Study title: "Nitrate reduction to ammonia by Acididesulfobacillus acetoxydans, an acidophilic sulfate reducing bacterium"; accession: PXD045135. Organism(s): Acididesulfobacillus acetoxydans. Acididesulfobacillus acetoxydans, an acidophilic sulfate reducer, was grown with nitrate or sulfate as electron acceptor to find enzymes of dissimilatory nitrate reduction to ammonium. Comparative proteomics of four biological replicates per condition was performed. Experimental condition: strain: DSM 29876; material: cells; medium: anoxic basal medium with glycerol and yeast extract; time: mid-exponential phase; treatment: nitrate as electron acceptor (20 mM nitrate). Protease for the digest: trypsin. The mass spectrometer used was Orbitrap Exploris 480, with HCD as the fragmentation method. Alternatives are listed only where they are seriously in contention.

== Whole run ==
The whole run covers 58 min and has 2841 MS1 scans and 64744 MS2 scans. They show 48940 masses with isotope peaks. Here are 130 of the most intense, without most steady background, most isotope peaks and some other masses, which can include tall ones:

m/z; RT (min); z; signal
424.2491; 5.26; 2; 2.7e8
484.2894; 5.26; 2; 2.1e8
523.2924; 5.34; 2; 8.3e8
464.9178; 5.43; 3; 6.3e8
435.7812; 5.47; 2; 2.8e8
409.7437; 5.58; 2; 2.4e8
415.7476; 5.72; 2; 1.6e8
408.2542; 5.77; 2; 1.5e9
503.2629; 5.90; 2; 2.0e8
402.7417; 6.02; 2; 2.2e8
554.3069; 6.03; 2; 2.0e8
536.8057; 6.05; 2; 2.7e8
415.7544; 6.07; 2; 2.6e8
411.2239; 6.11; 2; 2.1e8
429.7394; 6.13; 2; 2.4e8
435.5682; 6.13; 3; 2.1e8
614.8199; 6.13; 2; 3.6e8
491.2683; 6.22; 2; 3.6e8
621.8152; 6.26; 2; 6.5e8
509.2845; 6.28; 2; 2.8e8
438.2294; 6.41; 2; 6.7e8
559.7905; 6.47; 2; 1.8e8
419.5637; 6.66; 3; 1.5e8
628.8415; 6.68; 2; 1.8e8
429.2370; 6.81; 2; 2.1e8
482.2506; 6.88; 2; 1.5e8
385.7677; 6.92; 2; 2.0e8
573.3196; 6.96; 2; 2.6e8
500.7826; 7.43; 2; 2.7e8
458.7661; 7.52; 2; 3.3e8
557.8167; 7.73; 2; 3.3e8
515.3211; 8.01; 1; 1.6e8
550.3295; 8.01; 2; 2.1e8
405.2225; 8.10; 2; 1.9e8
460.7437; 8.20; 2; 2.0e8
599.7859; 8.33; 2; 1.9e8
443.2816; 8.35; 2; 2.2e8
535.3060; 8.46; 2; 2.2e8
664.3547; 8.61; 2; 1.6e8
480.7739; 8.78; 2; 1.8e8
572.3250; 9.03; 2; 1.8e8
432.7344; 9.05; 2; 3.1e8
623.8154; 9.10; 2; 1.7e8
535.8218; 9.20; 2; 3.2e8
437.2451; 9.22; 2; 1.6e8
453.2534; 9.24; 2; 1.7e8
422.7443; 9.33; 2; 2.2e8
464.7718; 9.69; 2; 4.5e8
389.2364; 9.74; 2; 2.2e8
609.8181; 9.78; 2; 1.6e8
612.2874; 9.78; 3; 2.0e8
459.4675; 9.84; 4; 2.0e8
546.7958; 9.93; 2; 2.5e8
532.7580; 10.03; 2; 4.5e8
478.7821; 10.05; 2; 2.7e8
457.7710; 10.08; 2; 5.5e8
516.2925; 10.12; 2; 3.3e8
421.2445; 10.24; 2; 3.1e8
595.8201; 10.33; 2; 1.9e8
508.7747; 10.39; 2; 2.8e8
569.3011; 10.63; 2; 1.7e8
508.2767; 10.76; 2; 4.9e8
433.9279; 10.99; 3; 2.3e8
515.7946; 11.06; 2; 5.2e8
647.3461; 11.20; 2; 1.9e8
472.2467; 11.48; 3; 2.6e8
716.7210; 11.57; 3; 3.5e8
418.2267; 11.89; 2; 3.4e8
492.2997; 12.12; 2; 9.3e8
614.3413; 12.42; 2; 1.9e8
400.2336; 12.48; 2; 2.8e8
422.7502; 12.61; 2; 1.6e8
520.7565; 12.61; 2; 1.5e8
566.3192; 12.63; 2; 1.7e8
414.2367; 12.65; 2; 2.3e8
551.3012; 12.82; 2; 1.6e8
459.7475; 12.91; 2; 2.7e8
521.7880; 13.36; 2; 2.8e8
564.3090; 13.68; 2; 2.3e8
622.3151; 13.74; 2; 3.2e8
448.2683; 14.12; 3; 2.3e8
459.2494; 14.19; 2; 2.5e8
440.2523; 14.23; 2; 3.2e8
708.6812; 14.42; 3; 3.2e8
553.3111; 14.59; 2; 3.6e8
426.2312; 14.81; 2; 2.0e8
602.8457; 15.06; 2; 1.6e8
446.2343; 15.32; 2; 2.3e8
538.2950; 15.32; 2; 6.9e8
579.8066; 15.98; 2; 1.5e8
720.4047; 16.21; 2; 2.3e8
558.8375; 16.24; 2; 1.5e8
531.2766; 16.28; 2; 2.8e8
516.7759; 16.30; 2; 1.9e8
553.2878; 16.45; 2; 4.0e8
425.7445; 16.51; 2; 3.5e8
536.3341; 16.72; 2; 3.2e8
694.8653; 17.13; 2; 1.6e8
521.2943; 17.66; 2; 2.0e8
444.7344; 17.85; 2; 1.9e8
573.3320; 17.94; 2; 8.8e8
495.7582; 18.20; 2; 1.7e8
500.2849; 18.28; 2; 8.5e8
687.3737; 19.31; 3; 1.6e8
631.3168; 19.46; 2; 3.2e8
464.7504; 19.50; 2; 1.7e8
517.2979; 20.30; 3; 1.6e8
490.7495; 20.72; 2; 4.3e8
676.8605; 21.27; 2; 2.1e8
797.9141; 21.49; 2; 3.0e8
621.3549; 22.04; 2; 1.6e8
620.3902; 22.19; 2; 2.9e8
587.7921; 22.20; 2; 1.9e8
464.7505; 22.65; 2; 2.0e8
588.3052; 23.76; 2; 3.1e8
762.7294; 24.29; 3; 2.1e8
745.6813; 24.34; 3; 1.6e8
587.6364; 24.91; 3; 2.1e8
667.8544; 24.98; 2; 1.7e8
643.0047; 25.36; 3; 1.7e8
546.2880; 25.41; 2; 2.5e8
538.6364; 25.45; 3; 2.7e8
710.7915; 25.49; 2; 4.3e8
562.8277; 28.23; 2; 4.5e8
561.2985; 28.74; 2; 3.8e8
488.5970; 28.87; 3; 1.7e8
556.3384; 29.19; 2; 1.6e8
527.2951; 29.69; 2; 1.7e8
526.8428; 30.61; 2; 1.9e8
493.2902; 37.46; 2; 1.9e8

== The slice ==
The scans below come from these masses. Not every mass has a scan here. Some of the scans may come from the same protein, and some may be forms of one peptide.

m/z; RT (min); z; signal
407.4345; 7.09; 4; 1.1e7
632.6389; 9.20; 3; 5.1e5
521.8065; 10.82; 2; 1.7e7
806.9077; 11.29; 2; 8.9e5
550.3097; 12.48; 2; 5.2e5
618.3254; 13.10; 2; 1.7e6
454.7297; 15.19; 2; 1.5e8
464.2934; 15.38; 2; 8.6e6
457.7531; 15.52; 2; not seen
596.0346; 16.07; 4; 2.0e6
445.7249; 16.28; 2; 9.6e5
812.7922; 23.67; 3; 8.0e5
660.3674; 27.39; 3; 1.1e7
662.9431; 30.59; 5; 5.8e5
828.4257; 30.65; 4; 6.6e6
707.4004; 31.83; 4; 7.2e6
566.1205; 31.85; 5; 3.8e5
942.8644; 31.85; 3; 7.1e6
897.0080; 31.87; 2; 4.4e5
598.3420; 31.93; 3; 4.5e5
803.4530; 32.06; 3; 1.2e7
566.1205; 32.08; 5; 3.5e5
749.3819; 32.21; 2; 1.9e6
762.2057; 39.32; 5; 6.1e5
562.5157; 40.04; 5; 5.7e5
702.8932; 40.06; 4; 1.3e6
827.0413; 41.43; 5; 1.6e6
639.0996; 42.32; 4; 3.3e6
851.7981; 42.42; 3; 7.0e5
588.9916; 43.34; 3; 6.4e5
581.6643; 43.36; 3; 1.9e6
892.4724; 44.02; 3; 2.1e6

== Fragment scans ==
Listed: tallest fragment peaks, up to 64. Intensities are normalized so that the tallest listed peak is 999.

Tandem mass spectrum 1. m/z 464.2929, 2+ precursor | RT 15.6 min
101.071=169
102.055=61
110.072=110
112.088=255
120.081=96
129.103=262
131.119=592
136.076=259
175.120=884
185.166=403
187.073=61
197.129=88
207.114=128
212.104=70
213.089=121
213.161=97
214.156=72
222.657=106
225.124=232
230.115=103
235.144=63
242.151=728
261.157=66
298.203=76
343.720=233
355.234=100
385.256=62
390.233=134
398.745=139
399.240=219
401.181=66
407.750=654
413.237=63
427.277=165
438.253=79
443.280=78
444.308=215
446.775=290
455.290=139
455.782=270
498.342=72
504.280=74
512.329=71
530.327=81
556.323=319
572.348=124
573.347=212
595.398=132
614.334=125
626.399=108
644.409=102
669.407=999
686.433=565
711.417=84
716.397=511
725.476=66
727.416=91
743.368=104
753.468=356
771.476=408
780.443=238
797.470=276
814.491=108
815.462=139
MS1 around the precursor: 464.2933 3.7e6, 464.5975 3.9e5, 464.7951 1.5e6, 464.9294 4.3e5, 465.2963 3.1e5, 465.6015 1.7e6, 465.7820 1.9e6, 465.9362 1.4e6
Matches:
- LQLELRR: medium
Identified fragments: 101.071: immonium Q; 102.055: immonium E; 112.088: immonium R-NH3; 175.120: y1; 214.156: a2; 225.124: b2-NH3; 242.151: b2; 343.720: y5 2+; 355.234: b3; 398.745: y6-H2O 2+; 399.240: y6-NH3 2+; 407.750: y6 2+; 427.277: y3-NH3; 444.308: y3; 455.290: parent-H2O 2+; 455.782: parent-NH3 2+; 556.323: y4-NH3; 573.347: y4; 669.407: y5-NH3; 686.433: y5; 753.468: b6; 797.470: y6-NH3; 814.491: y6

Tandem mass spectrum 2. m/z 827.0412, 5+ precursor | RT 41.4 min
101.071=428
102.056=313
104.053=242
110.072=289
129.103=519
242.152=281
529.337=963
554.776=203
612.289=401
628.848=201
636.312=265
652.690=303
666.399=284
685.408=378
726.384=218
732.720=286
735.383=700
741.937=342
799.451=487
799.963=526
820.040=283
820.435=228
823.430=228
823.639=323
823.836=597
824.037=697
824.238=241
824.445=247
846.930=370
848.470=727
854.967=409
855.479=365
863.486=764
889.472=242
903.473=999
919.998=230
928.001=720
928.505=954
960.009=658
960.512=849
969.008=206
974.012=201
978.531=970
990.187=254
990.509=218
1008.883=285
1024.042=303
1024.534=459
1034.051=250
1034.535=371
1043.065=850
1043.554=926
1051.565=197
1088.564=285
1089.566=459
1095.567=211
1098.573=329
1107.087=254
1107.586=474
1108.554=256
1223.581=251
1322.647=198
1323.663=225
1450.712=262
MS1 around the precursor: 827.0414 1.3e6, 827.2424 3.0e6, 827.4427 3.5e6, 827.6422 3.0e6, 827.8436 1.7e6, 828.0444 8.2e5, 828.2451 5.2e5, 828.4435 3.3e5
Matches:
- LQEHQVLMEDVQKGGLLQETEQDLLDKFSLHPLATK: high
Identified fragments: 101.071: immonium Q; 102.056: immonium E; 104.053: immonium M; 110.072: immonium H; 129.103: y1-H2O; 242.152: b2; 529.337: y5; 554.776: b9 2+; 612.289: b10 2+; 628.848: y11 2+; 636.312: b5; 652.690: y17 3+; 666.399: y6; 685.408: y12 2+; 735.383: b6; 741.937: y13 2+; 799.451: y14 2+; 823.430: parent-H2O 5+; 823.639: parent-NH3 5+; 823.836: parent-NH3 5+ M+1; 824.037: parent-NH3 5+ M+2; 824.238: parent-NH3 5+ M+3; 846.930: b15 2+; 848.470: b7; 854.967: y15-NH3 2+; 863.486: y15 2+; 903.473: b16 2+; 928.001: y16 2+; 928.505: y16 2+ M+1; 960.009: b17 2+; 960.512: b17 2+ M+1; 978.531: y17 2+; 1024.042: b18 2+; 1034.051: y18-H2O 2+; 1034.535: y18-NH3 2+; 1043.065: y18 2+; 1051.565: y28 3+; 1088.564: b19 2+; 1098.573: y19-NH3 2+; 1107.087: y19 2+; 1107.586: y19 2+ M+1; 1108.554: b9; 1223.581: b10; 1322.647: b11; 1450.712: b12

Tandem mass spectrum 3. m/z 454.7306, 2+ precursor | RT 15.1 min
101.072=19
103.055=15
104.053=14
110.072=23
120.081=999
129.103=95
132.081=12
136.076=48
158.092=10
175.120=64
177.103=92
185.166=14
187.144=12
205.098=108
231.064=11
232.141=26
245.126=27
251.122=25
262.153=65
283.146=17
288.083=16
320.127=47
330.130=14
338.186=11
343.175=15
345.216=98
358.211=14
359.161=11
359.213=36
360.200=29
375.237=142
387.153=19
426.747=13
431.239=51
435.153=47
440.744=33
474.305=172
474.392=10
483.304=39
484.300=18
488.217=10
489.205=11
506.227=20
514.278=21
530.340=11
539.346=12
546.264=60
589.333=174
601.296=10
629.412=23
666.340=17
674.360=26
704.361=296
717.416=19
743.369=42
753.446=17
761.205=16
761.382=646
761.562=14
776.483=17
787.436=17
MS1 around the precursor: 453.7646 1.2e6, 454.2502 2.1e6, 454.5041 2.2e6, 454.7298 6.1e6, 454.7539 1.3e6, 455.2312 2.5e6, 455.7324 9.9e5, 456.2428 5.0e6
Matches:
- FGDDVISR: high
Identified fragments: 120.081: immonium F; 158.092: y1-NH3; 175.120: y1; 177.103: a2; 205.098: b2; 231.064: internal-DD; 245.126: y2-NH3; 262.153: y2; 288.083: internal-GDD; 320.127: b3; 330.130: internal-DDV; 358.211: y3-NH3; 375.237: y3; 387.153: internal-GDDV; 435.153: b4; 474.305: y4; 589.333: y5; 704.361: y6; 743.369: y7-H2O; 761.382: y7
Probable second peptide in the scan: LVRNPHYFLKDAQGR, 4+, precursor 454.25. Ions: 232.141: y2; 360.200: y3; 431.239: y4; 483.304: b4; 546.264: y5; 674.360: y6; 717.416: b6

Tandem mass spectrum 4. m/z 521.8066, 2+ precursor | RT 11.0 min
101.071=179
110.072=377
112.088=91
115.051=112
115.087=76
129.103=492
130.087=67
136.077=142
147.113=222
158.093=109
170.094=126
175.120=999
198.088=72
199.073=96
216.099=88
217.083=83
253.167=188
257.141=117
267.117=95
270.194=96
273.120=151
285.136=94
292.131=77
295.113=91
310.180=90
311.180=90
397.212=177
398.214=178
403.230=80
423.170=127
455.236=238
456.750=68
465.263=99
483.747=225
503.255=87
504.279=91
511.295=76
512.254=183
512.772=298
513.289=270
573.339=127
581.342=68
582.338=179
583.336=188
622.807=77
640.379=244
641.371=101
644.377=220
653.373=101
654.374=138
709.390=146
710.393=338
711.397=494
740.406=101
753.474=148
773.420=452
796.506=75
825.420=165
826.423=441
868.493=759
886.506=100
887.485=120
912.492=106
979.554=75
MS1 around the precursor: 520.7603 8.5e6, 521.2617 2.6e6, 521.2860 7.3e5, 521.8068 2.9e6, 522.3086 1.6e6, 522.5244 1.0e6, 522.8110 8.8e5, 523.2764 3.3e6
Matches:
- LREAGIIDR: high
Identified fragments: 112.088: immonium R-NH3; 158.093: y1-NH3; 175.120: y1; 253.167: b2-NH3; 270.194: b2; 273.120: y2-NH3; 403.230: y3; 456.750: y8-NH3 2+; 465.263: y8 2+; 513.289: parent-NH3 2+; 573.339: y5; 640.379: b6; 644.377: y6; 773.420: y7; 868.493: b8; 912.492: y8-NH3

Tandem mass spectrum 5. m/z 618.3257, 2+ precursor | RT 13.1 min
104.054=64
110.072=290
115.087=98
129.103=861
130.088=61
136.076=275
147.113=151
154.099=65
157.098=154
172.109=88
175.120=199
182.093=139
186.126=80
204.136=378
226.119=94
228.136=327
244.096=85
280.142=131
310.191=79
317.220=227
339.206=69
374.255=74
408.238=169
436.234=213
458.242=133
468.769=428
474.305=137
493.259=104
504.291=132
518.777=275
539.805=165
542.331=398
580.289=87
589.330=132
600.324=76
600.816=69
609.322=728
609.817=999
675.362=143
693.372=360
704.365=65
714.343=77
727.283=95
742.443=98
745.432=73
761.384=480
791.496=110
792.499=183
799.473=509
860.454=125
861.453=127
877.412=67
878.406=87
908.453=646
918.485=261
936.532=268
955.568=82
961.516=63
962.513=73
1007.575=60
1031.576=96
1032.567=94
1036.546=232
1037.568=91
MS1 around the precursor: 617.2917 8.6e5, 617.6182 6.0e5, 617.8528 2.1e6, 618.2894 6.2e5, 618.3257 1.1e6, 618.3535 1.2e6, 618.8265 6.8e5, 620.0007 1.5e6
Relative to scan 3, this peptide measures about 327.19 Da heavier. Shared peaks include scan 3's y1, y4, y5, y6 and y7.
Matches:
- QAKFGDDVISR: high
Identified fragments: 172.109: a2; 175.120: y1; 182.093: b2-H2O; 310.191: b3-H2O; 458.242: b4-NH3; 474.305: y4; 518.777: y9 2+; 589.330: y5; 609.322: parent-H2O 2+; 609.817: parent-NH3 2+; 704.365: y6; 761.384: y7; 908.453: y8; 1036.546: y9
Probable second peptide in the scan: GVAAHGSLPQLGK, 2+, precursor 617.85. Ions: 147.113: y1; 157.098: b2; 204.136: y2; 228.136: b3; 317.220: y3; 436.234: b5; 542.331: y5; 580.289: b7; 693.372: b8; 799.473: y8; 918.485: b10; 936.532: y9; 1007.575: y10

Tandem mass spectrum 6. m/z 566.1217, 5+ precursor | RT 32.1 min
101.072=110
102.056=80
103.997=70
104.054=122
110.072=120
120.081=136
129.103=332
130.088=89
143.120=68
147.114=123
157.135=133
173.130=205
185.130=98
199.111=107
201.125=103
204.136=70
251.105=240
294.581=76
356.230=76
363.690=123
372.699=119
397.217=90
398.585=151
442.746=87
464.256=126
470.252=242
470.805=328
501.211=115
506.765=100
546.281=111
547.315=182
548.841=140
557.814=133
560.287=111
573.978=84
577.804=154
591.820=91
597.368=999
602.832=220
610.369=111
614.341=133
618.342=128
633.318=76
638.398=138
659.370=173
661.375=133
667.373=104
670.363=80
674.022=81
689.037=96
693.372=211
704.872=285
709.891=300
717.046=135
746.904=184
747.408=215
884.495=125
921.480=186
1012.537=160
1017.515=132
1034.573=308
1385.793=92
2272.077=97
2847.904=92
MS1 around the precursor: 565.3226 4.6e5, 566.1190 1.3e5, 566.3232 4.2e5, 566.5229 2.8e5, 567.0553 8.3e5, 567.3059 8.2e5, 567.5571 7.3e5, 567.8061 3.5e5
Matches:
- YVRLEPYIPTMNGVPPLKAQEIGLK: fairly high
Identified fragments: 101.072: immonium Q; 102.056: immonium E; 104.054: immonium M; 129.103: y1-H2O; 130.088: y1-NH3; 147.114: y1; 398.585: y11 3+; 548.841: y10 2+; 557.814: b9-NH3 2+; 597.368: y11 2+; 638.398: y12-NH3 2+; 661.375: b5; 921.480: b7; 1034.573: b8

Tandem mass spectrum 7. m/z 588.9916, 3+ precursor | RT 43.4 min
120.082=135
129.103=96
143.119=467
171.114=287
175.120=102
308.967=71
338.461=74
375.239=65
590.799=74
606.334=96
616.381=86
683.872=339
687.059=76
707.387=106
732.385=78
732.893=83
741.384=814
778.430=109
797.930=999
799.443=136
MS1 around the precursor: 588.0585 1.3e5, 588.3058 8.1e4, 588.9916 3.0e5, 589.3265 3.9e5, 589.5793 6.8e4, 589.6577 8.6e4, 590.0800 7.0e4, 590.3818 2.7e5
Matches:
- AVIDTINGLTEQILSR + a sodium ion in place of a proton (+21.982 Da) (site open): low
Identified fragments: 143.119: a2; 171.114: b2; 175.120: y1; 375.239: y3; 616.381: y5; 683.872: y12 2+; 732.385: y13-H2O 2+; 732.893: y13-H2O 2+ M+1; 741.384: y13 2+; 797.930: y14 2+

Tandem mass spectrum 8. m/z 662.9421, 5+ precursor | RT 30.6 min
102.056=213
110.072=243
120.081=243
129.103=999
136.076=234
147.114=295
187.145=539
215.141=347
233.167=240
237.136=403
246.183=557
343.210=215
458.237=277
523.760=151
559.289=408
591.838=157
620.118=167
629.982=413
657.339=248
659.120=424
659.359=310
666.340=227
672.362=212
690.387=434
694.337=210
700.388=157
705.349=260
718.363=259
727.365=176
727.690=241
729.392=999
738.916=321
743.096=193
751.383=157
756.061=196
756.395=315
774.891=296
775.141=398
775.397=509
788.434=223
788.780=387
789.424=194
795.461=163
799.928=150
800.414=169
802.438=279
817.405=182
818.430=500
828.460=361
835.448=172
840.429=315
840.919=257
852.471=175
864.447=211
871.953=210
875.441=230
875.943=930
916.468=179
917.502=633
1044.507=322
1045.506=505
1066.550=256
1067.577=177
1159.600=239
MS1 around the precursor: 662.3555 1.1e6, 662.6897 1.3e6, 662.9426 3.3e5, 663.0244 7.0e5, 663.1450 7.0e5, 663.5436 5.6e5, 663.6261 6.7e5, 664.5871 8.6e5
Matches:
- LTPDDKEFVLAWAHQAGGDKDVVITENDVK: fairly high
Identified fragments: 102.056: immonium E; 110.072: immonium H; 120.081: immonium F; 129.103: y1-H2O; 147.114: y1; 187.145: a2; 215.141: b2; 246.183: y2; 620.118: y28 5+; 705.349: y6; 718.363: y20 3+; 727.365: b20 3+; 756.061: y21 3+; 756.395: y21 3+ M+1; 800.414: y7-H2O; 818.430: y7; 917.502: y8; 1045.506: b9; 1066.550: y29 3+

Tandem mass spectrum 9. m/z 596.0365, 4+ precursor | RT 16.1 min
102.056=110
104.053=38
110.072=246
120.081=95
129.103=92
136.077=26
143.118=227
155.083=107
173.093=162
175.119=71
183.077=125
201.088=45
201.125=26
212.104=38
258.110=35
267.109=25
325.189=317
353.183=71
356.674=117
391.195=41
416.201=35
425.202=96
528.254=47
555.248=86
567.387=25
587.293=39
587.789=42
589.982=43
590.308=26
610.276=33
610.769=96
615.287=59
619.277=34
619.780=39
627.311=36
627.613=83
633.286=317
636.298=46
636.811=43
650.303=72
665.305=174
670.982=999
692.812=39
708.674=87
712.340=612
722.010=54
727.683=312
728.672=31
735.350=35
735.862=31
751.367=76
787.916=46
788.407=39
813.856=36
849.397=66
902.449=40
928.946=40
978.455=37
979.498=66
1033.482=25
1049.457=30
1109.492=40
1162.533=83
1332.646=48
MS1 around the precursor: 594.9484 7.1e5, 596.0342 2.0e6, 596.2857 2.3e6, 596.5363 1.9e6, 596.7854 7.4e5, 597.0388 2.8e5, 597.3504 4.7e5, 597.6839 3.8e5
Matches:
- EAGIIDRAGNFQMEHPSHSER: high
Identified fragments: 102.056: a1; 104.053: immonium M; 110.072: immonium H; 120.081: immonium F; 173.093: a2; 175.119: y1; 183.077: b2-H2O; 201.088: b2; 258.110: b3; 267.109: internal-EH; 353.183: b4-H2O; 356.674: y6 2+; 391.195: y3; 416.201: y7-H2O 2+; 425.202: y7 2+; 528.254: y4; 555.248: y9 2+; 610.276: y10-H2O 2+; 610.769: y10-NH3 2+; 615.287: y5; 619.277: y10 2+; 619.780: y10 2+ M+1; 633.286: y16 3+; 636.811: b12 2+; 670.982: y17 3+; 692.812: y11 2+; 708.674: y18 3+; 712.340: y6; 727.683: y19 3+; 751.367: y20 3+; 813.856: y14 2+; 849.397: y7; 978.455: y8; 979.498: b10-H2O; 1109.492: y9

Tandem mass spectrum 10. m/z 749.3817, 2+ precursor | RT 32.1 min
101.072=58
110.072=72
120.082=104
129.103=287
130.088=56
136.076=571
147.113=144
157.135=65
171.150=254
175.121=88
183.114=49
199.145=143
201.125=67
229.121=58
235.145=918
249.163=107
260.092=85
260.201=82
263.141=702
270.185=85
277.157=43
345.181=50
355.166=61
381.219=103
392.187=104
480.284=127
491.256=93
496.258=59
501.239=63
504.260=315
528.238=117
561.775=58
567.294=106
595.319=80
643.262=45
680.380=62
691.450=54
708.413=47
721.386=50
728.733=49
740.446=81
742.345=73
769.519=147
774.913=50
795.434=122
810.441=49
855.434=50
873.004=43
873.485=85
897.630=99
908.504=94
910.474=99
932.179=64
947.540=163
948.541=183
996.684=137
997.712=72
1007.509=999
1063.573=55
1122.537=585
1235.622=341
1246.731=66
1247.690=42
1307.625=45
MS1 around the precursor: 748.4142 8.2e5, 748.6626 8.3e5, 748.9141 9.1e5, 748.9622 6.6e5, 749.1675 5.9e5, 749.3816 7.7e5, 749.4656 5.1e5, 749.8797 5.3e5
Matches:
- VYIDPDSLDVSFK: high
Identified fragments: 120.082: immonium F; 129.103: y1-H2O; 130.088: y1-NH3; 136.076: immonium Y; 147.113: y1; 183.114: internal-SL-H2O; 201.125: internal-SL; 229.121: internal-ID; 235.145: a2; 263.141: b2; 277.157: y2-NH3; 381.219: y3; 392.187: internal-YID; 480.284: y4; 491.256: b4; 504.260: y9 2+; 561.775: y10 2+; 595.319: y5; 795.434: y7; 910.474: y8; 1007.509: y9; 1122.537: y10; 1235.622: y11

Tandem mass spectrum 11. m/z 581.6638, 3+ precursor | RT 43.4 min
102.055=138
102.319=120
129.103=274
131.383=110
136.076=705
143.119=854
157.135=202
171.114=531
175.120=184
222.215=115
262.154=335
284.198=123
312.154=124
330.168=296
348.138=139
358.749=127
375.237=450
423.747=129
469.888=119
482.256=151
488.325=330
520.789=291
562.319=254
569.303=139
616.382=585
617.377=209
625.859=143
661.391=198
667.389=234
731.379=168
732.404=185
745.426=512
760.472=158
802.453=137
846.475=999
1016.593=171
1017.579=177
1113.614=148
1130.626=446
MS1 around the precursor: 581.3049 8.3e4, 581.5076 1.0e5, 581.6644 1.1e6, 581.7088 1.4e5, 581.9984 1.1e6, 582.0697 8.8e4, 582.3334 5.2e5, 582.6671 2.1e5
Matches:
- AVIDTINGLTEQILSR: high
Identified fragments: 102.055: immonium E; 143.119: a2; 171.114: b2; 175.120: y1; 262.154: y2; 284.198: b3; 330.168: internal-IDT; 375.237: y3; 488.325: y4; 616.382: y5; 745.426: y6; 846.475: y7; 1016.593: y9; 1130.626: y10

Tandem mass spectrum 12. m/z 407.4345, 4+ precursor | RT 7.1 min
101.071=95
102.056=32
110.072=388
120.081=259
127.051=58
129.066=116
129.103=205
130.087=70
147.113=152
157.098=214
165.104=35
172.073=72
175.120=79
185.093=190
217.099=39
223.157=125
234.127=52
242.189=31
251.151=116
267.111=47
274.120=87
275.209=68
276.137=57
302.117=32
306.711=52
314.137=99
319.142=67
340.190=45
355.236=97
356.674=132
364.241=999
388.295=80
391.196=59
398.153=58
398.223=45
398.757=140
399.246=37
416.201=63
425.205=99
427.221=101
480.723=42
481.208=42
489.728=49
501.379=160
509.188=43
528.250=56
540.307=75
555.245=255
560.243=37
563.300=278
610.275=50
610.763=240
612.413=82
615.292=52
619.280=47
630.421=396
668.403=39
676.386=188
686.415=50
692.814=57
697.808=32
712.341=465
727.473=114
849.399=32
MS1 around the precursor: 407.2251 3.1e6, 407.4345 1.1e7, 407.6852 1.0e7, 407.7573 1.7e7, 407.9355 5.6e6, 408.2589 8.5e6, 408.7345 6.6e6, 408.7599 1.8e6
Compared with scan 9, this peptide measures about 754.41 Da lighter. The peaks in common include scan 9's y5, y6, y6 2+, y7, y7 2+, y9 2+, y10 2+ and y11 2+.
Matches:
- AGNFQMEHPSHSER: high
Identified fragments: 101.071: a2; 102.056: immonium E; 110.072: immonium H; 120.081: immonium F; 129.066: b2; 175.120: y1; 319.142: internal-GNF; 356.674: y6 2+; 391.196: y3; 398.153: internal-MEH; 416.201: y7-H2O 2+; 425.205: y7 2+; 480.723: y8-H2O 2+; 481.208: y8-NH3 2+; 489.728: y8 2+; 528.250: y4; 555.245: y9 2+; 610.275: y10-H2O 2+; 610.763: y10-NH3 2+; 615.292: y5; 619.280: y10 2+; 692.814: y11 2+; 712.341: y6; 849.399: y7
Probable second peptide in the scan: SPELLKK, 2+, precursor 407.76. Ions: 147.113: y1; 185.093: b2; 275.209: y2; 314.137: b3; 388.295: y3; 427.221: b4; 501.379: y4; 540.307: b5; 630.421: y5; 668.403: b6; 727.473: y6

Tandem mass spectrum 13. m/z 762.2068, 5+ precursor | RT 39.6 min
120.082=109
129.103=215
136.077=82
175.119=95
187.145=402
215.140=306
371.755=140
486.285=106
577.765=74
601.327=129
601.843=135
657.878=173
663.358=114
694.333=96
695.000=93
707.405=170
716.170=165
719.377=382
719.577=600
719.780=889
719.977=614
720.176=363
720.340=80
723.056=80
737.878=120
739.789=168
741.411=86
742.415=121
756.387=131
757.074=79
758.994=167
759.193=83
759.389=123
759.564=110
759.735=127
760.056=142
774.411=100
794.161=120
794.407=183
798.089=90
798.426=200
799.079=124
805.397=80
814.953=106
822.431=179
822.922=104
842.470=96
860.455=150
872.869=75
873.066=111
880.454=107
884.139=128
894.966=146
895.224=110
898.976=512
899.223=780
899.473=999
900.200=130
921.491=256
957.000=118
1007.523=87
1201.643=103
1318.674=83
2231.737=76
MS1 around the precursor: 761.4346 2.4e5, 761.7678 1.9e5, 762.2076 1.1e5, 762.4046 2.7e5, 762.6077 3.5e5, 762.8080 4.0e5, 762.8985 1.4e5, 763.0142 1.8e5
Compared with scan 8, this peptide measures about 496.32 Da heavier. The peaks in common include scan 8's b2. Moved by the same mass, divided by the ion's charge: scan 8's y21 3+ to 921.491 (y25 3+ here), y28 5+ to 719.377 (y32 5+ here).
Matches:
- LTPDDKEFVLAWAHQAGGDKDVVITENDVKNLIR: fairly high
Identified fragments: 120.082: immonium F; 175.119: y1; 187.145: a2; 215.140: b2; 371.755: y6 2+; 486.285: y8 2+; 601.327: y10 2+; 657.878: y11 2+; 707.405: y12 2+; 719.377: y32 5+; 719.577: y32 5+ M+1; 719.780: y32 5+ M+2; 719.977: y32 5+ M+3; 774.411: y21 3+; 798.089: y22 3+; 798.426: y22 3+ M+1; 921.491: y25 3+; 1201.643: y10

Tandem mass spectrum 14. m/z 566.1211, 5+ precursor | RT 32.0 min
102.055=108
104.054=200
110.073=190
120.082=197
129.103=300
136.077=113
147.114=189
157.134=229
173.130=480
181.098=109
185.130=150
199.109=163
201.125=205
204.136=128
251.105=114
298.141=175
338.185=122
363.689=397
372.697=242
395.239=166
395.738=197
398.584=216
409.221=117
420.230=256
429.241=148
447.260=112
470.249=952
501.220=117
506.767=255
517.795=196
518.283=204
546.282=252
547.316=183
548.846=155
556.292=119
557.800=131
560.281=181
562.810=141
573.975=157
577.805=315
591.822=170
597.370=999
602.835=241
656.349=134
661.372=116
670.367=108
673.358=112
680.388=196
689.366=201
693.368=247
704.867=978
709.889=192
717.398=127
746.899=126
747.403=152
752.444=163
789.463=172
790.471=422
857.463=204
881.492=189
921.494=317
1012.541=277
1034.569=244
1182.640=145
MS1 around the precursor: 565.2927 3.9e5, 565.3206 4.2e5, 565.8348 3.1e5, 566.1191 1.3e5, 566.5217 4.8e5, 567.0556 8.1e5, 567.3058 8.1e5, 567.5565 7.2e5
The same precursor as scan 6 and at about the same time. Shared peaks include that scan's b5, b7, b8, y1, y10 2+, y11 2+ and y11 3+.
Matches:
- YVRLEPYIPTMNGVPPLKAQEIGLK: fairly high
Identified fragments: 102.055: immonium E; 104.054: immonium M; 129.103: y1-H2O; 136.077: immonium Y; 147.114: y1; 398.584: y11 3+; 501.220: internal-PTMNG; 517.795: b8 2+; 548.846: y10 2+; 557.800: b9-NH3 2+; 597.370: y11 2+; 661.372: b5; 673.358: b11-H2O 2+; 921.494: b7; 1034.569: b8
Probable second peptide in the scan: TVHAHPTLPEAVMEAAHGVLGK, 4+, precursor 567.05. Ions: 201.125: b2; 204.136: y2; 338.185: b3; 409.221: b4; 546.282: b5; 752.444: y8; 881.492: y9; 1182.640: y12

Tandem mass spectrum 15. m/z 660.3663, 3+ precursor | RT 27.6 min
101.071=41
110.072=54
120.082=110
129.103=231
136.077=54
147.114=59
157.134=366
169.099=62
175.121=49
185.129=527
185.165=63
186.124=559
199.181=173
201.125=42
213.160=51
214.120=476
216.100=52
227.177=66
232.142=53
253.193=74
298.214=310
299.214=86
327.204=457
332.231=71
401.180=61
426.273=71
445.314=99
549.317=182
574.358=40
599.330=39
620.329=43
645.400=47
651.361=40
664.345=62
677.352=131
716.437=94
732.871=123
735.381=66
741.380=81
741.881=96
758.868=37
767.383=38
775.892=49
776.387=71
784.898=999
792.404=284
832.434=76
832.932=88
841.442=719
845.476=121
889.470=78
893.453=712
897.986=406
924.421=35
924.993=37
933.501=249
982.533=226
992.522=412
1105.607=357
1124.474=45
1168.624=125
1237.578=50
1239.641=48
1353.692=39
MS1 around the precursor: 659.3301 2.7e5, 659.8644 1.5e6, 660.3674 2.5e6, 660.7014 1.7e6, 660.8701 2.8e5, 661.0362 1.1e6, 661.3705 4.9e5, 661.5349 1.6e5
Matches:
- LALLSQNAWHEAAELGKK: high
Identified fragments: 101.071: immonium Q; 110.072: immonium H; 129.103: y1-H2O; 147.114: y1; 157.134: a2; 185.129: b2; 186.124: internal-GK; 199.181: internal-LL-CO; 201.125: internal-LS; 216.100: internal-SQ; 227.177: internal-LL; 298.214: b3; 332.231: y3; 401.180: internal-SQNA; 445.314: y4; 574.358: y5; 620.329: y11 2+; 645.400: y6; 677.352: y12 2+; 716.437: y7; 732.871: y13-NH3 2+; 741.380: y13 2+; 741.881: y13 2+ M+1; 775.892: y14-H2O 2+; 776.387: y14-NH3 2+; 784.898: y14 2+; 832.434: y15-H2O 2+; 832.932: y15-NH3 2+; 841.442: y15 2+; 845.476: y8; 889.470: y16-NH3 2+; 897.986: y16 2+; 924.993: y17-NH3 2+; 933.501: y17 2+; 982.533: y9; 1168.624: y10; 1239.641: y11; 1353.692: y12

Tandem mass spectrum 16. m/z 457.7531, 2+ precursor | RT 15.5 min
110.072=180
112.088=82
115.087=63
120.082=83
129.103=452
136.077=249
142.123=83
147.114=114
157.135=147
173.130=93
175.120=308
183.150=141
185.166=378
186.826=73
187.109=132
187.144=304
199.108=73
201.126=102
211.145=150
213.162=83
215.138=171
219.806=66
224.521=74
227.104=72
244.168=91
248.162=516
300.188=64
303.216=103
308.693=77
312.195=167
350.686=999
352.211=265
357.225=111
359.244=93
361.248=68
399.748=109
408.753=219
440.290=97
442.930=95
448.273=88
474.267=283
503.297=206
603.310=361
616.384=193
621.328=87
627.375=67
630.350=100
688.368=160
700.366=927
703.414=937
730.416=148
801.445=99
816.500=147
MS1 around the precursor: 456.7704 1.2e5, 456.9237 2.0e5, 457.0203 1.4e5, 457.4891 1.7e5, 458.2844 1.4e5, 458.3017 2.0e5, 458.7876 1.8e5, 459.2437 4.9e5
Matches:
- LTPEDIAR: high
Identified fragments: 112.088: immonium R-NH3; 175.120: y1; 187.144: a2; 215.138: b2; 312.195: b3; 350.686: y6 2+; 359.244: y3; 474.267: y4; 603.310: y5; 700.366: y6

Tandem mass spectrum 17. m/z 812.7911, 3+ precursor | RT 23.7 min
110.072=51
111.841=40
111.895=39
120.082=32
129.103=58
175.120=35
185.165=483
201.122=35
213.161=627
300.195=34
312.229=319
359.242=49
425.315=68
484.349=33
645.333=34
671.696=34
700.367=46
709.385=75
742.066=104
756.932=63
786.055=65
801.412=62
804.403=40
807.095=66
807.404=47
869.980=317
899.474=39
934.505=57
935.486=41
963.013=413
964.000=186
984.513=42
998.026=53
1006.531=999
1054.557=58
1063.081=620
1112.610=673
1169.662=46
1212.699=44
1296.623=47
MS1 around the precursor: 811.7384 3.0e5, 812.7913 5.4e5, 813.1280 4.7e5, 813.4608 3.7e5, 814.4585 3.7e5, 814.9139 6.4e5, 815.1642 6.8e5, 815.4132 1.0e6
Compared with scan 16, this peptide measures about 1521.86 Da heavier. The peaks in common include that scan's y1, y3 and y6.
Matches:
- VIVLSGEPEVRGTGKLTPEDIAR: high
Identified fragments: 175.120: y1; 185.165: a2; 201.122: internal-LS; 213.161: b2; 300.195: internal-VLS; 312.229: b3; 359.242: y3; 425.315: b4; 700.367: y6; 756.932: y14 2+; 801.412: y7; 869.980: y16 2+; 934.505: y17 2+; 963.013: y18 2+; 1006.531: y19 2+; 1054.557: y20-NH3 2+; 1063.081: y20 2+; 1112.610: y21 2+

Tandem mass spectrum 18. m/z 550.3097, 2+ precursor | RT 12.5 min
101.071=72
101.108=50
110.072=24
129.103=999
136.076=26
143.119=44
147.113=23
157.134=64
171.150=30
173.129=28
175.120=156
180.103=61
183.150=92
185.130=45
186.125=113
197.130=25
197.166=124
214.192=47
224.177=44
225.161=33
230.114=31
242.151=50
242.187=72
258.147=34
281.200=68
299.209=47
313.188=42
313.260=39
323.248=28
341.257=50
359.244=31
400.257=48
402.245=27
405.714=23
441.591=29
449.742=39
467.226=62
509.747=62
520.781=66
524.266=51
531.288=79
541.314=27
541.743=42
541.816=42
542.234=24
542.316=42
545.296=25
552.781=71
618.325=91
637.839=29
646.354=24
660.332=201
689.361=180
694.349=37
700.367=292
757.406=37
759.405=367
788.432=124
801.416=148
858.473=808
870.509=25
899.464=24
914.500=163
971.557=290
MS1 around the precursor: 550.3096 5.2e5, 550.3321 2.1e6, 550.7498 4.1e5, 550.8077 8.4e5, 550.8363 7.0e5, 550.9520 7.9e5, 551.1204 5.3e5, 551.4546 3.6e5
Relative to scan 16, the neutral mass is about 185.11 Da heavier. The peaks in common include scan 16's y1, y3 and y6. Shifted by that mass: scan 16's b2 to 400.257 (b4 here).
Matches:
- GKLTPEDIAR: high
Identified fragments: 101.108: immonium K; 175.120: y1; 186.125: b2; 281.200: b3-H2O; 299.209: b3; 359.244: y3; 400.257: b4; 700.367: y6; 801.416: y7; 914.500: y8

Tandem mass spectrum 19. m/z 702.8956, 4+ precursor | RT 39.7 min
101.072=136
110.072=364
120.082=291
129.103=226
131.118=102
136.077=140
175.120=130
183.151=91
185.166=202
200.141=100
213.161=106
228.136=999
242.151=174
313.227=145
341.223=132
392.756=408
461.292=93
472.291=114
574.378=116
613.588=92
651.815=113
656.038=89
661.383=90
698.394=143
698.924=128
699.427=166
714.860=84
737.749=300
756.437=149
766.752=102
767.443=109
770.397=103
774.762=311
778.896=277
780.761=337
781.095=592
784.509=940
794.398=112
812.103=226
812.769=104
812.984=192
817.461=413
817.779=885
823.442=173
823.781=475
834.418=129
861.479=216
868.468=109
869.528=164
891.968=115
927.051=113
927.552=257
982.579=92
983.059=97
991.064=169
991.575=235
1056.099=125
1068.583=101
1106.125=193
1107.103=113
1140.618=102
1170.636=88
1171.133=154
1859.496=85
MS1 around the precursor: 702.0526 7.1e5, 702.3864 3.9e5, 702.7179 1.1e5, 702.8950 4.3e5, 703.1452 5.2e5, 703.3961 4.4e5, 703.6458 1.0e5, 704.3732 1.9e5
Matches:
- GGLLQETEQDLLDKFSLHPLATKVR: high
Identified fragments: 101.072: immonium Q; 110.072: immonium H; 120.082: immonium F; 175.120: y1; 200.141: a3; 228.136: b3; 242.151: internal-LQ; 313.227: a4; 341.223: b4; 392.756: y7 2+; 461.292: y8 2+; 574.378: y5; 698.394: parent-H2O 4+; 698.924: y12 2+; 699.427: y12 2+ M+1; 737.749: y19 3+; 756.437: y13 2+; 780.761: y20 3+; 781.095: y20 3+ M+1; 784.509: y7; 812.984: y14 2+; 823.442: y21 3+; 823.781: y21 3+ M+1; 869.528: y15 2+; 927.051: y16 2+; 991.064: y17 2+; 1106.125: y19 2+; 1170.636: y20 2+; 1171.133: y20 2+ M+1

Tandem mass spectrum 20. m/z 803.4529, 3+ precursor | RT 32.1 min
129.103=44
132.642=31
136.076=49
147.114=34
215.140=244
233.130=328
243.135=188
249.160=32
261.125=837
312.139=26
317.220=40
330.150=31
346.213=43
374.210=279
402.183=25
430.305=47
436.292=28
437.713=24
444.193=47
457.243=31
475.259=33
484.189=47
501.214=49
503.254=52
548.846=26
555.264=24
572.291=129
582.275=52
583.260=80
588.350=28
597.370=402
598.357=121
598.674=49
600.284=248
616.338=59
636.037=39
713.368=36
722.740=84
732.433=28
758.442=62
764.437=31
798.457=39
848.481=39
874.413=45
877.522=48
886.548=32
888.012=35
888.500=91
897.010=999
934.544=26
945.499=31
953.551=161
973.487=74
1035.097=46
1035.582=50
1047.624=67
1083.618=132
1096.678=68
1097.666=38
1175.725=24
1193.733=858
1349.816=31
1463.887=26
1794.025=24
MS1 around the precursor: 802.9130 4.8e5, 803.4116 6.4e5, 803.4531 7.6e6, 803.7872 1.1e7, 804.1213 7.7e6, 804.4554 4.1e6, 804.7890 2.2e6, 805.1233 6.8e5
Compared with scan 14, the neutral mass is about 418.23 Da lighter. Shared peaks include scan 14's y1, y10 2+ and y11 2+. Moved by the same mass: scan 14's b5 to 243.135 (b2 here), b7 to 503.254 (b4 here), b8 to 616.338 (b5 here).
Matches:
- LEPYIPTMNGVPPLKAQEIGLK: high
Identified fragments: 129.103: y1-H2O; 136.076: immonium Y; 147.114: y1; 215.140: a2; 233.130: internal-PY-CO; 243.135: b2; 261.125: internal-PY; 312.139: internal-PTM-H2O; 317.220: y3; 330.150: internal-PTM; 374.210: internal-PYI; 402.183: internal-MNGV; 430.305: y4; 436.292: internal-PPLK; 444.193: internal-PTMN; 457.243: internal-KAQE; 475.259: a4; 501.214: internal-PTMNG; 503.254: b4; 548.846: y10 2+; 597.370: y11 2+; 600.284: internal-PTMNGV; 616.338: b5; 722.740: y20 3+; 732.433: y14 2+; 758.442: y7; 848.481: y16 2+; 886.548: y8; 888.012: y17-H2O 2+; 888.500: y17-NH3 2+; 897.010: y17 2+; 953.551: y18 2+; 1083.618: y20 2+; 1096.678: y10; 1175.725: y11-H2O; 1193.733: y11; 1349.816: y13

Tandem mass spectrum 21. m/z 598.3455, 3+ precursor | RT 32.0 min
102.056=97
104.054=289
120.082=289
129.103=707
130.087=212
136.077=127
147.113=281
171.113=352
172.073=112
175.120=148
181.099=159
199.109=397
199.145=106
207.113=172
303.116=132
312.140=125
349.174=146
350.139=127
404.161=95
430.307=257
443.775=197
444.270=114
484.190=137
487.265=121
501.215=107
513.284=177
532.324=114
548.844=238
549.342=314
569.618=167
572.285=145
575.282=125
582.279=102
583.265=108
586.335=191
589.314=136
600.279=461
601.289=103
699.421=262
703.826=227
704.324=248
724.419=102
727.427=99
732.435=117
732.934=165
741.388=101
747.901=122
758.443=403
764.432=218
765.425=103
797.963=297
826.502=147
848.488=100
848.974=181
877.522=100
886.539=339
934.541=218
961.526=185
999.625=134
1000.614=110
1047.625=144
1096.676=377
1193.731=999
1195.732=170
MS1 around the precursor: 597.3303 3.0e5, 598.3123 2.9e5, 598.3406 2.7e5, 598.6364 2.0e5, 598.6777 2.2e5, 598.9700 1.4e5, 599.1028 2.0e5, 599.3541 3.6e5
Relative to scan 20, the neutral mass is about 615.32 Da lighter. Recurring here: that scan's y4, y7, y8, y10, y10 2+, y11, y14 2+ and y16 2+.
Matches:
- PTMNGVPPLKAQEIGLK: high
Identified fragments: 102.056: immonium E; 104.054: immonium M; 129.103: y1-H2O; 130.087: y1-NH3; 147.113: y1; 171.113: a2; 172.073: internal-NG; 181.099: b2-H2O; 199.109: b2; 303.116: internal-MNG; 312.140: b3-H2O; 404.161: internal-TMNG; 430.307: y4; 443.775: y8 2+; 484.190: b5-NH3; 501.215: b5; 548.844: y10 2+; 549.342: y10 2+ M+1; 572.285: a6; 582.279: b6-H2O; 583.265: b6-NH3; 600.279: b6; 732.435: y14 2+; 732.934: y14 2+ M+1; 758.443: y7; 797.963: y15 2+; 848.488: y16 2+; 886.539: y8; 999.625: y9; 1096.676: y10; 1193.731: y11

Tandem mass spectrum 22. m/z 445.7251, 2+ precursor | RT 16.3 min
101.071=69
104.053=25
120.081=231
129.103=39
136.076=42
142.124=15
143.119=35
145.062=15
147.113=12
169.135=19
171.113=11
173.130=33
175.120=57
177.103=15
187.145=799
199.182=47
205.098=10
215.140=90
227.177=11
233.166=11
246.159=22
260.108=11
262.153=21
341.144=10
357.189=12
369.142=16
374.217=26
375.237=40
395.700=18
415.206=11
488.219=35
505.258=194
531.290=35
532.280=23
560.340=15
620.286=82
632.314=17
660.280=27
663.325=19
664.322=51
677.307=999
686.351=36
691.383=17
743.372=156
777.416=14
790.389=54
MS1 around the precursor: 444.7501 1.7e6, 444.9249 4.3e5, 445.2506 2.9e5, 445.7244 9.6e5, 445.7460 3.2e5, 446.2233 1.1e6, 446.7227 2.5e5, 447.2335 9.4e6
Matches:
- FGD[Dehydrated]DVISR: very low
- FGDD[Dehydrated]VISR: very low
Identified fragments (top candidate): 120.081: immonium F; 175.120: y1; 177.103: a2; 205.098: b2; 262.153: y2; 375.237: y3; 686.351: y6; 743.372: y7

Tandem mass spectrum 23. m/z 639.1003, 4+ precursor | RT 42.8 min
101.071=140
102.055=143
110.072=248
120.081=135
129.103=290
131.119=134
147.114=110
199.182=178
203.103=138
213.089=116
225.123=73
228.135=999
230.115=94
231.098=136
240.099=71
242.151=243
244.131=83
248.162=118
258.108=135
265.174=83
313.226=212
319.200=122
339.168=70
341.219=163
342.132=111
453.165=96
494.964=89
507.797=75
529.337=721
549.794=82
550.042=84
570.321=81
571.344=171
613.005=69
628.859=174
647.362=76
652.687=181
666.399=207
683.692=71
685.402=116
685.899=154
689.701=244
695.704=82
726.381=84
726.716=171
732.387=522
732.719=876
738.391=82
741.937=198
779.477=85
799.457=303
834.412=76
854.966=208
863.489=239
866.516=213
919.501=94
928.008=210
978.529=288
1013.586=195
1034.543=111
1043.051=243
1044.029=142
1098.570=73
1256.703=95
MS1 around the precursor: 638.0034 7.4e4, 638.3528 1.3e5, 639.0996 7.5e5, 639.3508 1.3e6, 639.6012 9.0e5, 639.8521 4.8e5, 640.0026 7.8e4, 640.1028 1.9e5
Relative to scan 19, this peptide measures about 255.18 Da lighter. The peaks in common include that scan's b3 and b4. Shifted by that mass, divided by the ion's charge: that scan's y5 to 319.200 (y3 here), y7 to 529.337 (y5 here), y12 2+ to 571.344 (y10 2+ here), y13 2+ to 628.859 (y11 2+ here), y14 2+ to 685.402 (y12 2+ here).
Matches:
- GGLLQETEQDLLDKFSLHPLATK: high
Identified fragments: 101.071: immonium Q; 102.055: immonium E; 110.072: immonium H; 120.081: immonium F; 129.103: y1-H2O; 147.114: y1; 203.103: internal-ET-CO; 213.089: internal-ET-H2O; 228.135: b3; 230.115: internal-QE-CO; 231.098: internal-ET; 240.099: internal-QE-H2O; 242.151: internal-LQ; 244.131: internal-DK; 248.162: y2; 258.108: internal-QE; 265.174: y5 2+; 313.226: a4; 319.200: y3; 341.219: b4; 494.964: y13 3+; 529.337: y5; 571.344: y10 2+; 628.859: y11 2+; 652.687: y17 3+; 666.399: y6; 685.402: y12 2+; 685.899: y12 2+ M+1; 695.704: y18 3+; 738.391: y19 3+; 741.937: y13 2+; 779.477: y7; 799.457: y14 2+; 854.966: y15-NH3 2+; 863.489: y15 2+; 866.516: y8; 919.501: y16-NH3 2+; 928.008: y16 2+; 978.529: y17 2+; 1013.586: y9; 1034.543: y18-NH3 2+; 1043.051: y18 2+; 1098.570: y19-NH3 2+; 1256.703: y11

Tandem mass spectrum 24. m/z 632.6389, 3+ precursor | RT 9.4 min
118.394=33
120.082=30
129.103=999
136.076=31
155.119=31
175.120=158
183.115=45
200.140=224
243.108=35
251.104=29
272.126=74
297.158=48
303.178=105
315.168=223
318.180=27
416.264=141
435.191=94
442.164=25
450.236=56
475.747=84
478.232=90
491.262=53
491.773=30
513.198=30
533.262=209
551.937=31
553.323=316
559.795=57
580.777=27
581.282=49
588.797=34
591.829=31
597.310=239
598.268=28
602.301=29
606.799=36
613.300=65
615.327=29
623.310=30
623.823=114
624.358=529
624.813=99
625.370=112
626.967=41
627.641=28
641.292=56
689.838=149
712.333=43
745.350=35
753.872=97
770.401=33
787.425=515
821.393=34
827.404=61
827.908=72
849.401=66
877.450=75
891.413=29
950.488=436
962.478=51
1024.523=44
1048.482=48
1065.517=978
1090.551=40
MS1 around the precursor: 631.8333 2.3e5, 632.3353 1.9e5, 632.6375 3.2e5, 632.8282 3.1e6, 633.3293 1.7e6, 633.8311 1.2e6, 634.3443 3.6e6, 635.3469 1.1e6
Against scan 12, the neutral mass is about 269.19 Da heavier. The peaks in common include scan 12's y1. Shifted by that mass, divided by the ion's charge: that scan's y6 2+ to 491.262 (y8 2+ here), y7 2+ to 559.795 (y9 2+ here), y9 2+ to 689.838 (y11 2+ here), y10 2+ to 753.872 (y12 2+ here), y11 2+ to 827.404 (y13 2+ here).
Matches:
- AGNFQMEHPSHSERLR: fairly high
Identified fragments: 120.082: immonium F; 175.120: y1; 243.108: b3; 491.262: y8 2+; 551.937: y13 3+; 559.795: y9 2+; 626.967: parent-NH3 3+; 689.838: y11 2+; 745.350: y12-NH3 2+; 753.872: y12 2+; 827.404: y13 2+; 827.908: y13 2+ M+1

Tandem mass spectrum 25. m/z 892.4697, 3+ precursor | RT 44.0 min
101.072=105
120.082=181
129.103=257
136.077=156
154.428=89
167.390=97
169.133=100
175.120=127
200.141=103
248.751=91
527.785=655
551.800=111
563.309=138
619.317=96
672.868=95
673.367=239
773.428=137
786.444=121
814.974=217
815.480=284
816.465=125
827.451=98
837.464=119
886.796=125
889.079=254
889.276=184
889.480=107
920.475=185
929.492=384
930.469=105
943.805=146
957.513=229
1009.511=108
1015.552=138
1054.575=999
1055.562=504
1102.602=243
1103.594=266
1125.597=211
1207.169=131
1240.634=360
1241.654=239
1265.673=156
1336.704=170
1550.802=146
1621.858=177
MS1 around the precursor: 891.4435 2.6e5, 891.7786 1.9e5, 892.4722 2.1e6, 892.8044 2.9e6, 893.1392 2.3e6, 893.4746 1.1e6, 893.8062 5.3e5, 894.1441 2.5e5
Matches:
- FGDDVISRIVYAVDAPGNLQEIQR: fairly high
Identified fragments: 101.072: immonium Q; 120.082: immonium F; 136.077: immonium Y; 175.120: y1; 527.785: y9 2+; 551.800: b10 2+; 563.309: y10 2+; 673.367: y5; 786.444: y6; 886.796: parent-NH3 3+; 957.513: y8; 1054.575: y9; 1102.602: b10; 1125.597: y10; 1240.634: y11; 1265.673: b11; 1336.704: b12; 1550.802: b14; 1621.858: b15

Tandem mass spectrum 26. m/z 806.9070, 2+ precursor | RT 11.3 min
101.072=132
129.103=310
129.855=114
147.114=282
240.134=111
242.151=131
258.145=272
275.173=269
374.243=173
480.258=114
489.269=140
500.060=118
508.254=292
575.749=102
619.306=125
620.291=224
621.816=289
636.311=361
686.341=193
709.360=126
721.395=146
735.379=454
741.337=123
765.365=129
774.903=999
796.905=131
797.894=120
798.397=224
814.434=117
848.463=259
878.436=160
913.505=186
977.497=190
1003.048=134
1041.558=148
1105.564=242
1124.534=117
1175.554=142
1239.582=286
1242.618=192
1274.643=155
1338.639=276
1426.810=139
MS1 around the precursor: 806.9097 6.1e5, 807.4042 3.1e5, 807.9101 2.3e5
Relative to scan 2, this peptide measures about 2518.37 Da lighter. Recurring here: scan 2's b2, b5, b6 and b7.
Matches:
- LQEHQVLM[Oxidation]EDVQK: high
Identified fragments: 101.072: immonium Q; 129.103: y1-H2O; 147.114: y1; 242.151: b2; 258.145: y2-NH3; 275.173: y2; 374.243: y3; 480.258: a4; 489.269: y4; 508.254: b4; 620.291: b10 2+; 621.816: y10 2+; 636.311: b5; 686.341: y11 2+; 735.379: b6; 774.903: parent-CH4SO 2+; 797.894: parent-H2O 2+; 798.397: parent-NH3 2+; 814.434: y7-CH4SO; 848.463: b7; 878.436: y7; 913.505: y8-CH4SO; 977.497: y8; 1041.558: y9-CH4SO; 1105.564: y9; 1124.534: b9; 1239.582: b10; 1242.618: y10; 1274.643: b11-CH4SO; 1338.639: b11

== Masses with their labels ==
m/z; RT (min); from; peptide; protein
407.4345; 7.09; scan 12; AGNFQMEHPSHSER; 2Fe-2S ferredoxin-type iron-sulfur binding domain protein (A0A8S0WPD4)
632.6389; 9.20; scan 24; AGNFQMEHPSHSERLR; 2Fe-2S ferredoxin-type iron-sulfur binding domain protein (A0A8S0WPD4)
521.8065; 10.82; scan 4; LREAGIIDR; 2Fe-2S ferredoxin-type iron-sulfur binding domain protein (A0A8S0WPD4)
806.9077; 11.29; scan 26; LQEHQVLM[Oxidation]EDVQK; 2Fe-2S ferredoxin-type iron-sulfur binding domain protein (A0A8S0WPD4)
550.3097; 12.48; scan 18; GKLTPEDIAR; 2Fe-2S ferredoxin-type iron-sulfur binding domain protein (A0A8S0WPD4)
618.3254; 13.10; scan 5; QAKFGDDVISR; 2Fe-2S ferredoxin-type iron-sulfur binding domain protein (A0A8S0WPD4)
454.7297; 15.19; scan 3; FGDDVISR; 2Fe-2S ferredoxin-type iron-sulfur binding domain protein (A0A8S0WPD4)
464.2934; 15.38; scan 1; LQLELRR (uncertain); 2Fe-2S ferredoxin-type iron-sulfur binding domain protein (A0A8S0WPD4), if the peptide is right
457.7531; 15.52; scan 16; LTPEDIAR; 2Fe-2S ferredoxin-type iron-sulfur binding domain protein (A0A8S0WPD4)
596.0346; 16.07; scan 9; EAGIIDRAGNFQMEHPSHSER; 2Fe-2S ferredoxin-type iron-sulfur binding domain protein (A0A8S0WPD4)
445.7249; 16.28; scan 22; FGD[Dehydrated]DVISR (only a guess); 2Fe-2S ferredoxin-type iron-sulfur binding domain protein (A0A8S0WPD4), if the peptide is right
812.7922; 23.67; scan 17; VIVLSGEPEVRGTGKLTPEDIAR; 2Fe-2S ferredoxin-type iron-sulfur binding domain protein (A0A8S0WPD4)
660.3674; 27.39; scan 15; LALLSQNAWHEAAELGKK; 2Fe-2S ferredoxin-type iron-sulfur binding domain protein (A0A8S0WPD4)
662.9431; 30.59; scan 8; LTPDDKEFVLAWAHQAGGDKDVVITENDVK; 2Fe-2S ferredoxin-type iron-sulfur binding domain protein (A0A8S0WPD4)
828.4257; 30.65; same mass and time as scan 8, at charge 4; LTPDDKEFVLAWAHQAGGDKDVVITENDVK; 2Fe-2S ferredoxin-type iron-sulfur binding domain protein (A0A8S0WPD4)
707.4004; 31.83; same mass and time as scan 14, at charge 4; YVRLEPYIPTMNGVPPLKAQEIGLK; 2Fe-2S ferredoxin-type iron-sulfur binding domain protein (A0A8S0WPD4)
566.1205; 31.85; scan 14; YVRLEPYIPTMNGVPPLKAQEIGLK; 2Fe-2S ferredoxin-type iron-sulfur binding domain protein (A0A8S0WPD4)
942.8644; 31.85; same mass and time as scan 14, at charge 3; YVRLEPYIPTMNGVPPLKAQEIGLK; 2Fe-2S ferredoxin-type iron-sulfur binding domain protein (A0A8S0WPD4)
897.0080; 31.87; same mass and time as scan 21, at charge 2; PTMNGVPPLKAQEIGLK; 2Fe-2S ferredoxin-type iron-sulfur binding domain protein (A0A8S0WPD4)
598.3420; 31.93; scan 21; PTMNGVPPLKAQEIGLK; 2Fe-2S ferredoxin-type iron-sulfur binding domain protein (A0A8S0WPD4)
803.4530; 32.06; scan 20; LEPYIPTMNGVPPLKAQEIGLK; 2Fe-2S ferredoxin-type iron-sulfur binding domain protein (A0A8S0WPD4)
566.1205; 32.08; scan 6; YVRLEPYIPTMNGVPPLKAQEIGLK; 2Fe-2S ferredoxin-type iron-sulfur binding domain protein (A0A8S0WPD4)
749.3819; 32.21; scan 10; VYIDPDSLDVSFK; 2Fe-2S ferredoxin-type iron-sulfur binding domain protein (A0A8S0WPD4)
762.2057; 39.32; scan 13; LTPDDKEFVLAWAHQAGGDKDVVITENDVKNLIR; 2Fe-2S ferredoxin-type iron-sulfur binding domain protein (A0A8S0WPD4)
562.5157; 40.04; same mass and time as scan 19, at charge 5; GGLLQETEQDLLDKFSLHPLATKVR; 2Fe-2S ferredoxin-type iron-sulfur binding domain protein (A0A8S0WPD4)
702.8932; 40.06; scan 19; GGLLQETEQDLLDKFSLHPLATKVR; 2Fe-2S ferredoxin-type iron-sulfur binding domain protein (A0A8S0WPD4)
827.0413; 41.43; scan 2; LQEHQVLMEDVQKGGLLQETEQDLLDKFSLHPLATK; 2Fe-2S ferredoxin-type iron-sulfur binding domain protein (A0A8S0WPD4)
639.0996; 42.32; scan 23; GGLLQETEQDLLDKFSLHPLATK; 2Fe-2S ferredoxin-type iron-sulfur binding domain protein (A0A8S0WPD4)
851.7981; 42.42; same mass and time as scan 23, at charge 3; GGLLQETEQDLLDKFSLHPLATK; 2Fe-2S ferredoxin-type iron-sulfur binding domain protein (A0A8S0WPD4)
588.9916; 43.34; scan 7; AVIDTINGLTEQILSR with a sodium ion in place of a proton (+21.982 Da) (unlocalised) (only a guess); 2Fe-2S ferredoxin-type iron-sulfur binding domain protein (A0A8S0WPD4), if the peptide is right
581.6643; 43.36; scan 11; AVIDTINGLTEQILSR; 2Fe-2S ferredoxin-type iron-sulfur binding domain protein (A0A8S0WPD4)
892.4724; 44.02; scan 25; FGDDVISRIVYAVDAPGNLQEIQR; 2Fe-2S ferredoxin-type iron-sulfur binding domain protein (A0A8S0WPD4)

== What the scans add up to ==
- Scans 2, 3, 4, 5, 6, 8, 9, 10, 11, 12, 13, 14, 15, 16, 17, 18, 19, 20, 21, 23, 24, 25 and 26: 22 peptides of 2Fe-2S ferredoxin-type iron-sulfur binding domain protein (DEACI_1302, A0A8S0WPD4). These scans cover residues 49-71, 95-132, 244-286, 316-340, 426-438, 460-518 and 586-603 of its 638 residues. Scans 1, 7 and 22 may belong here too.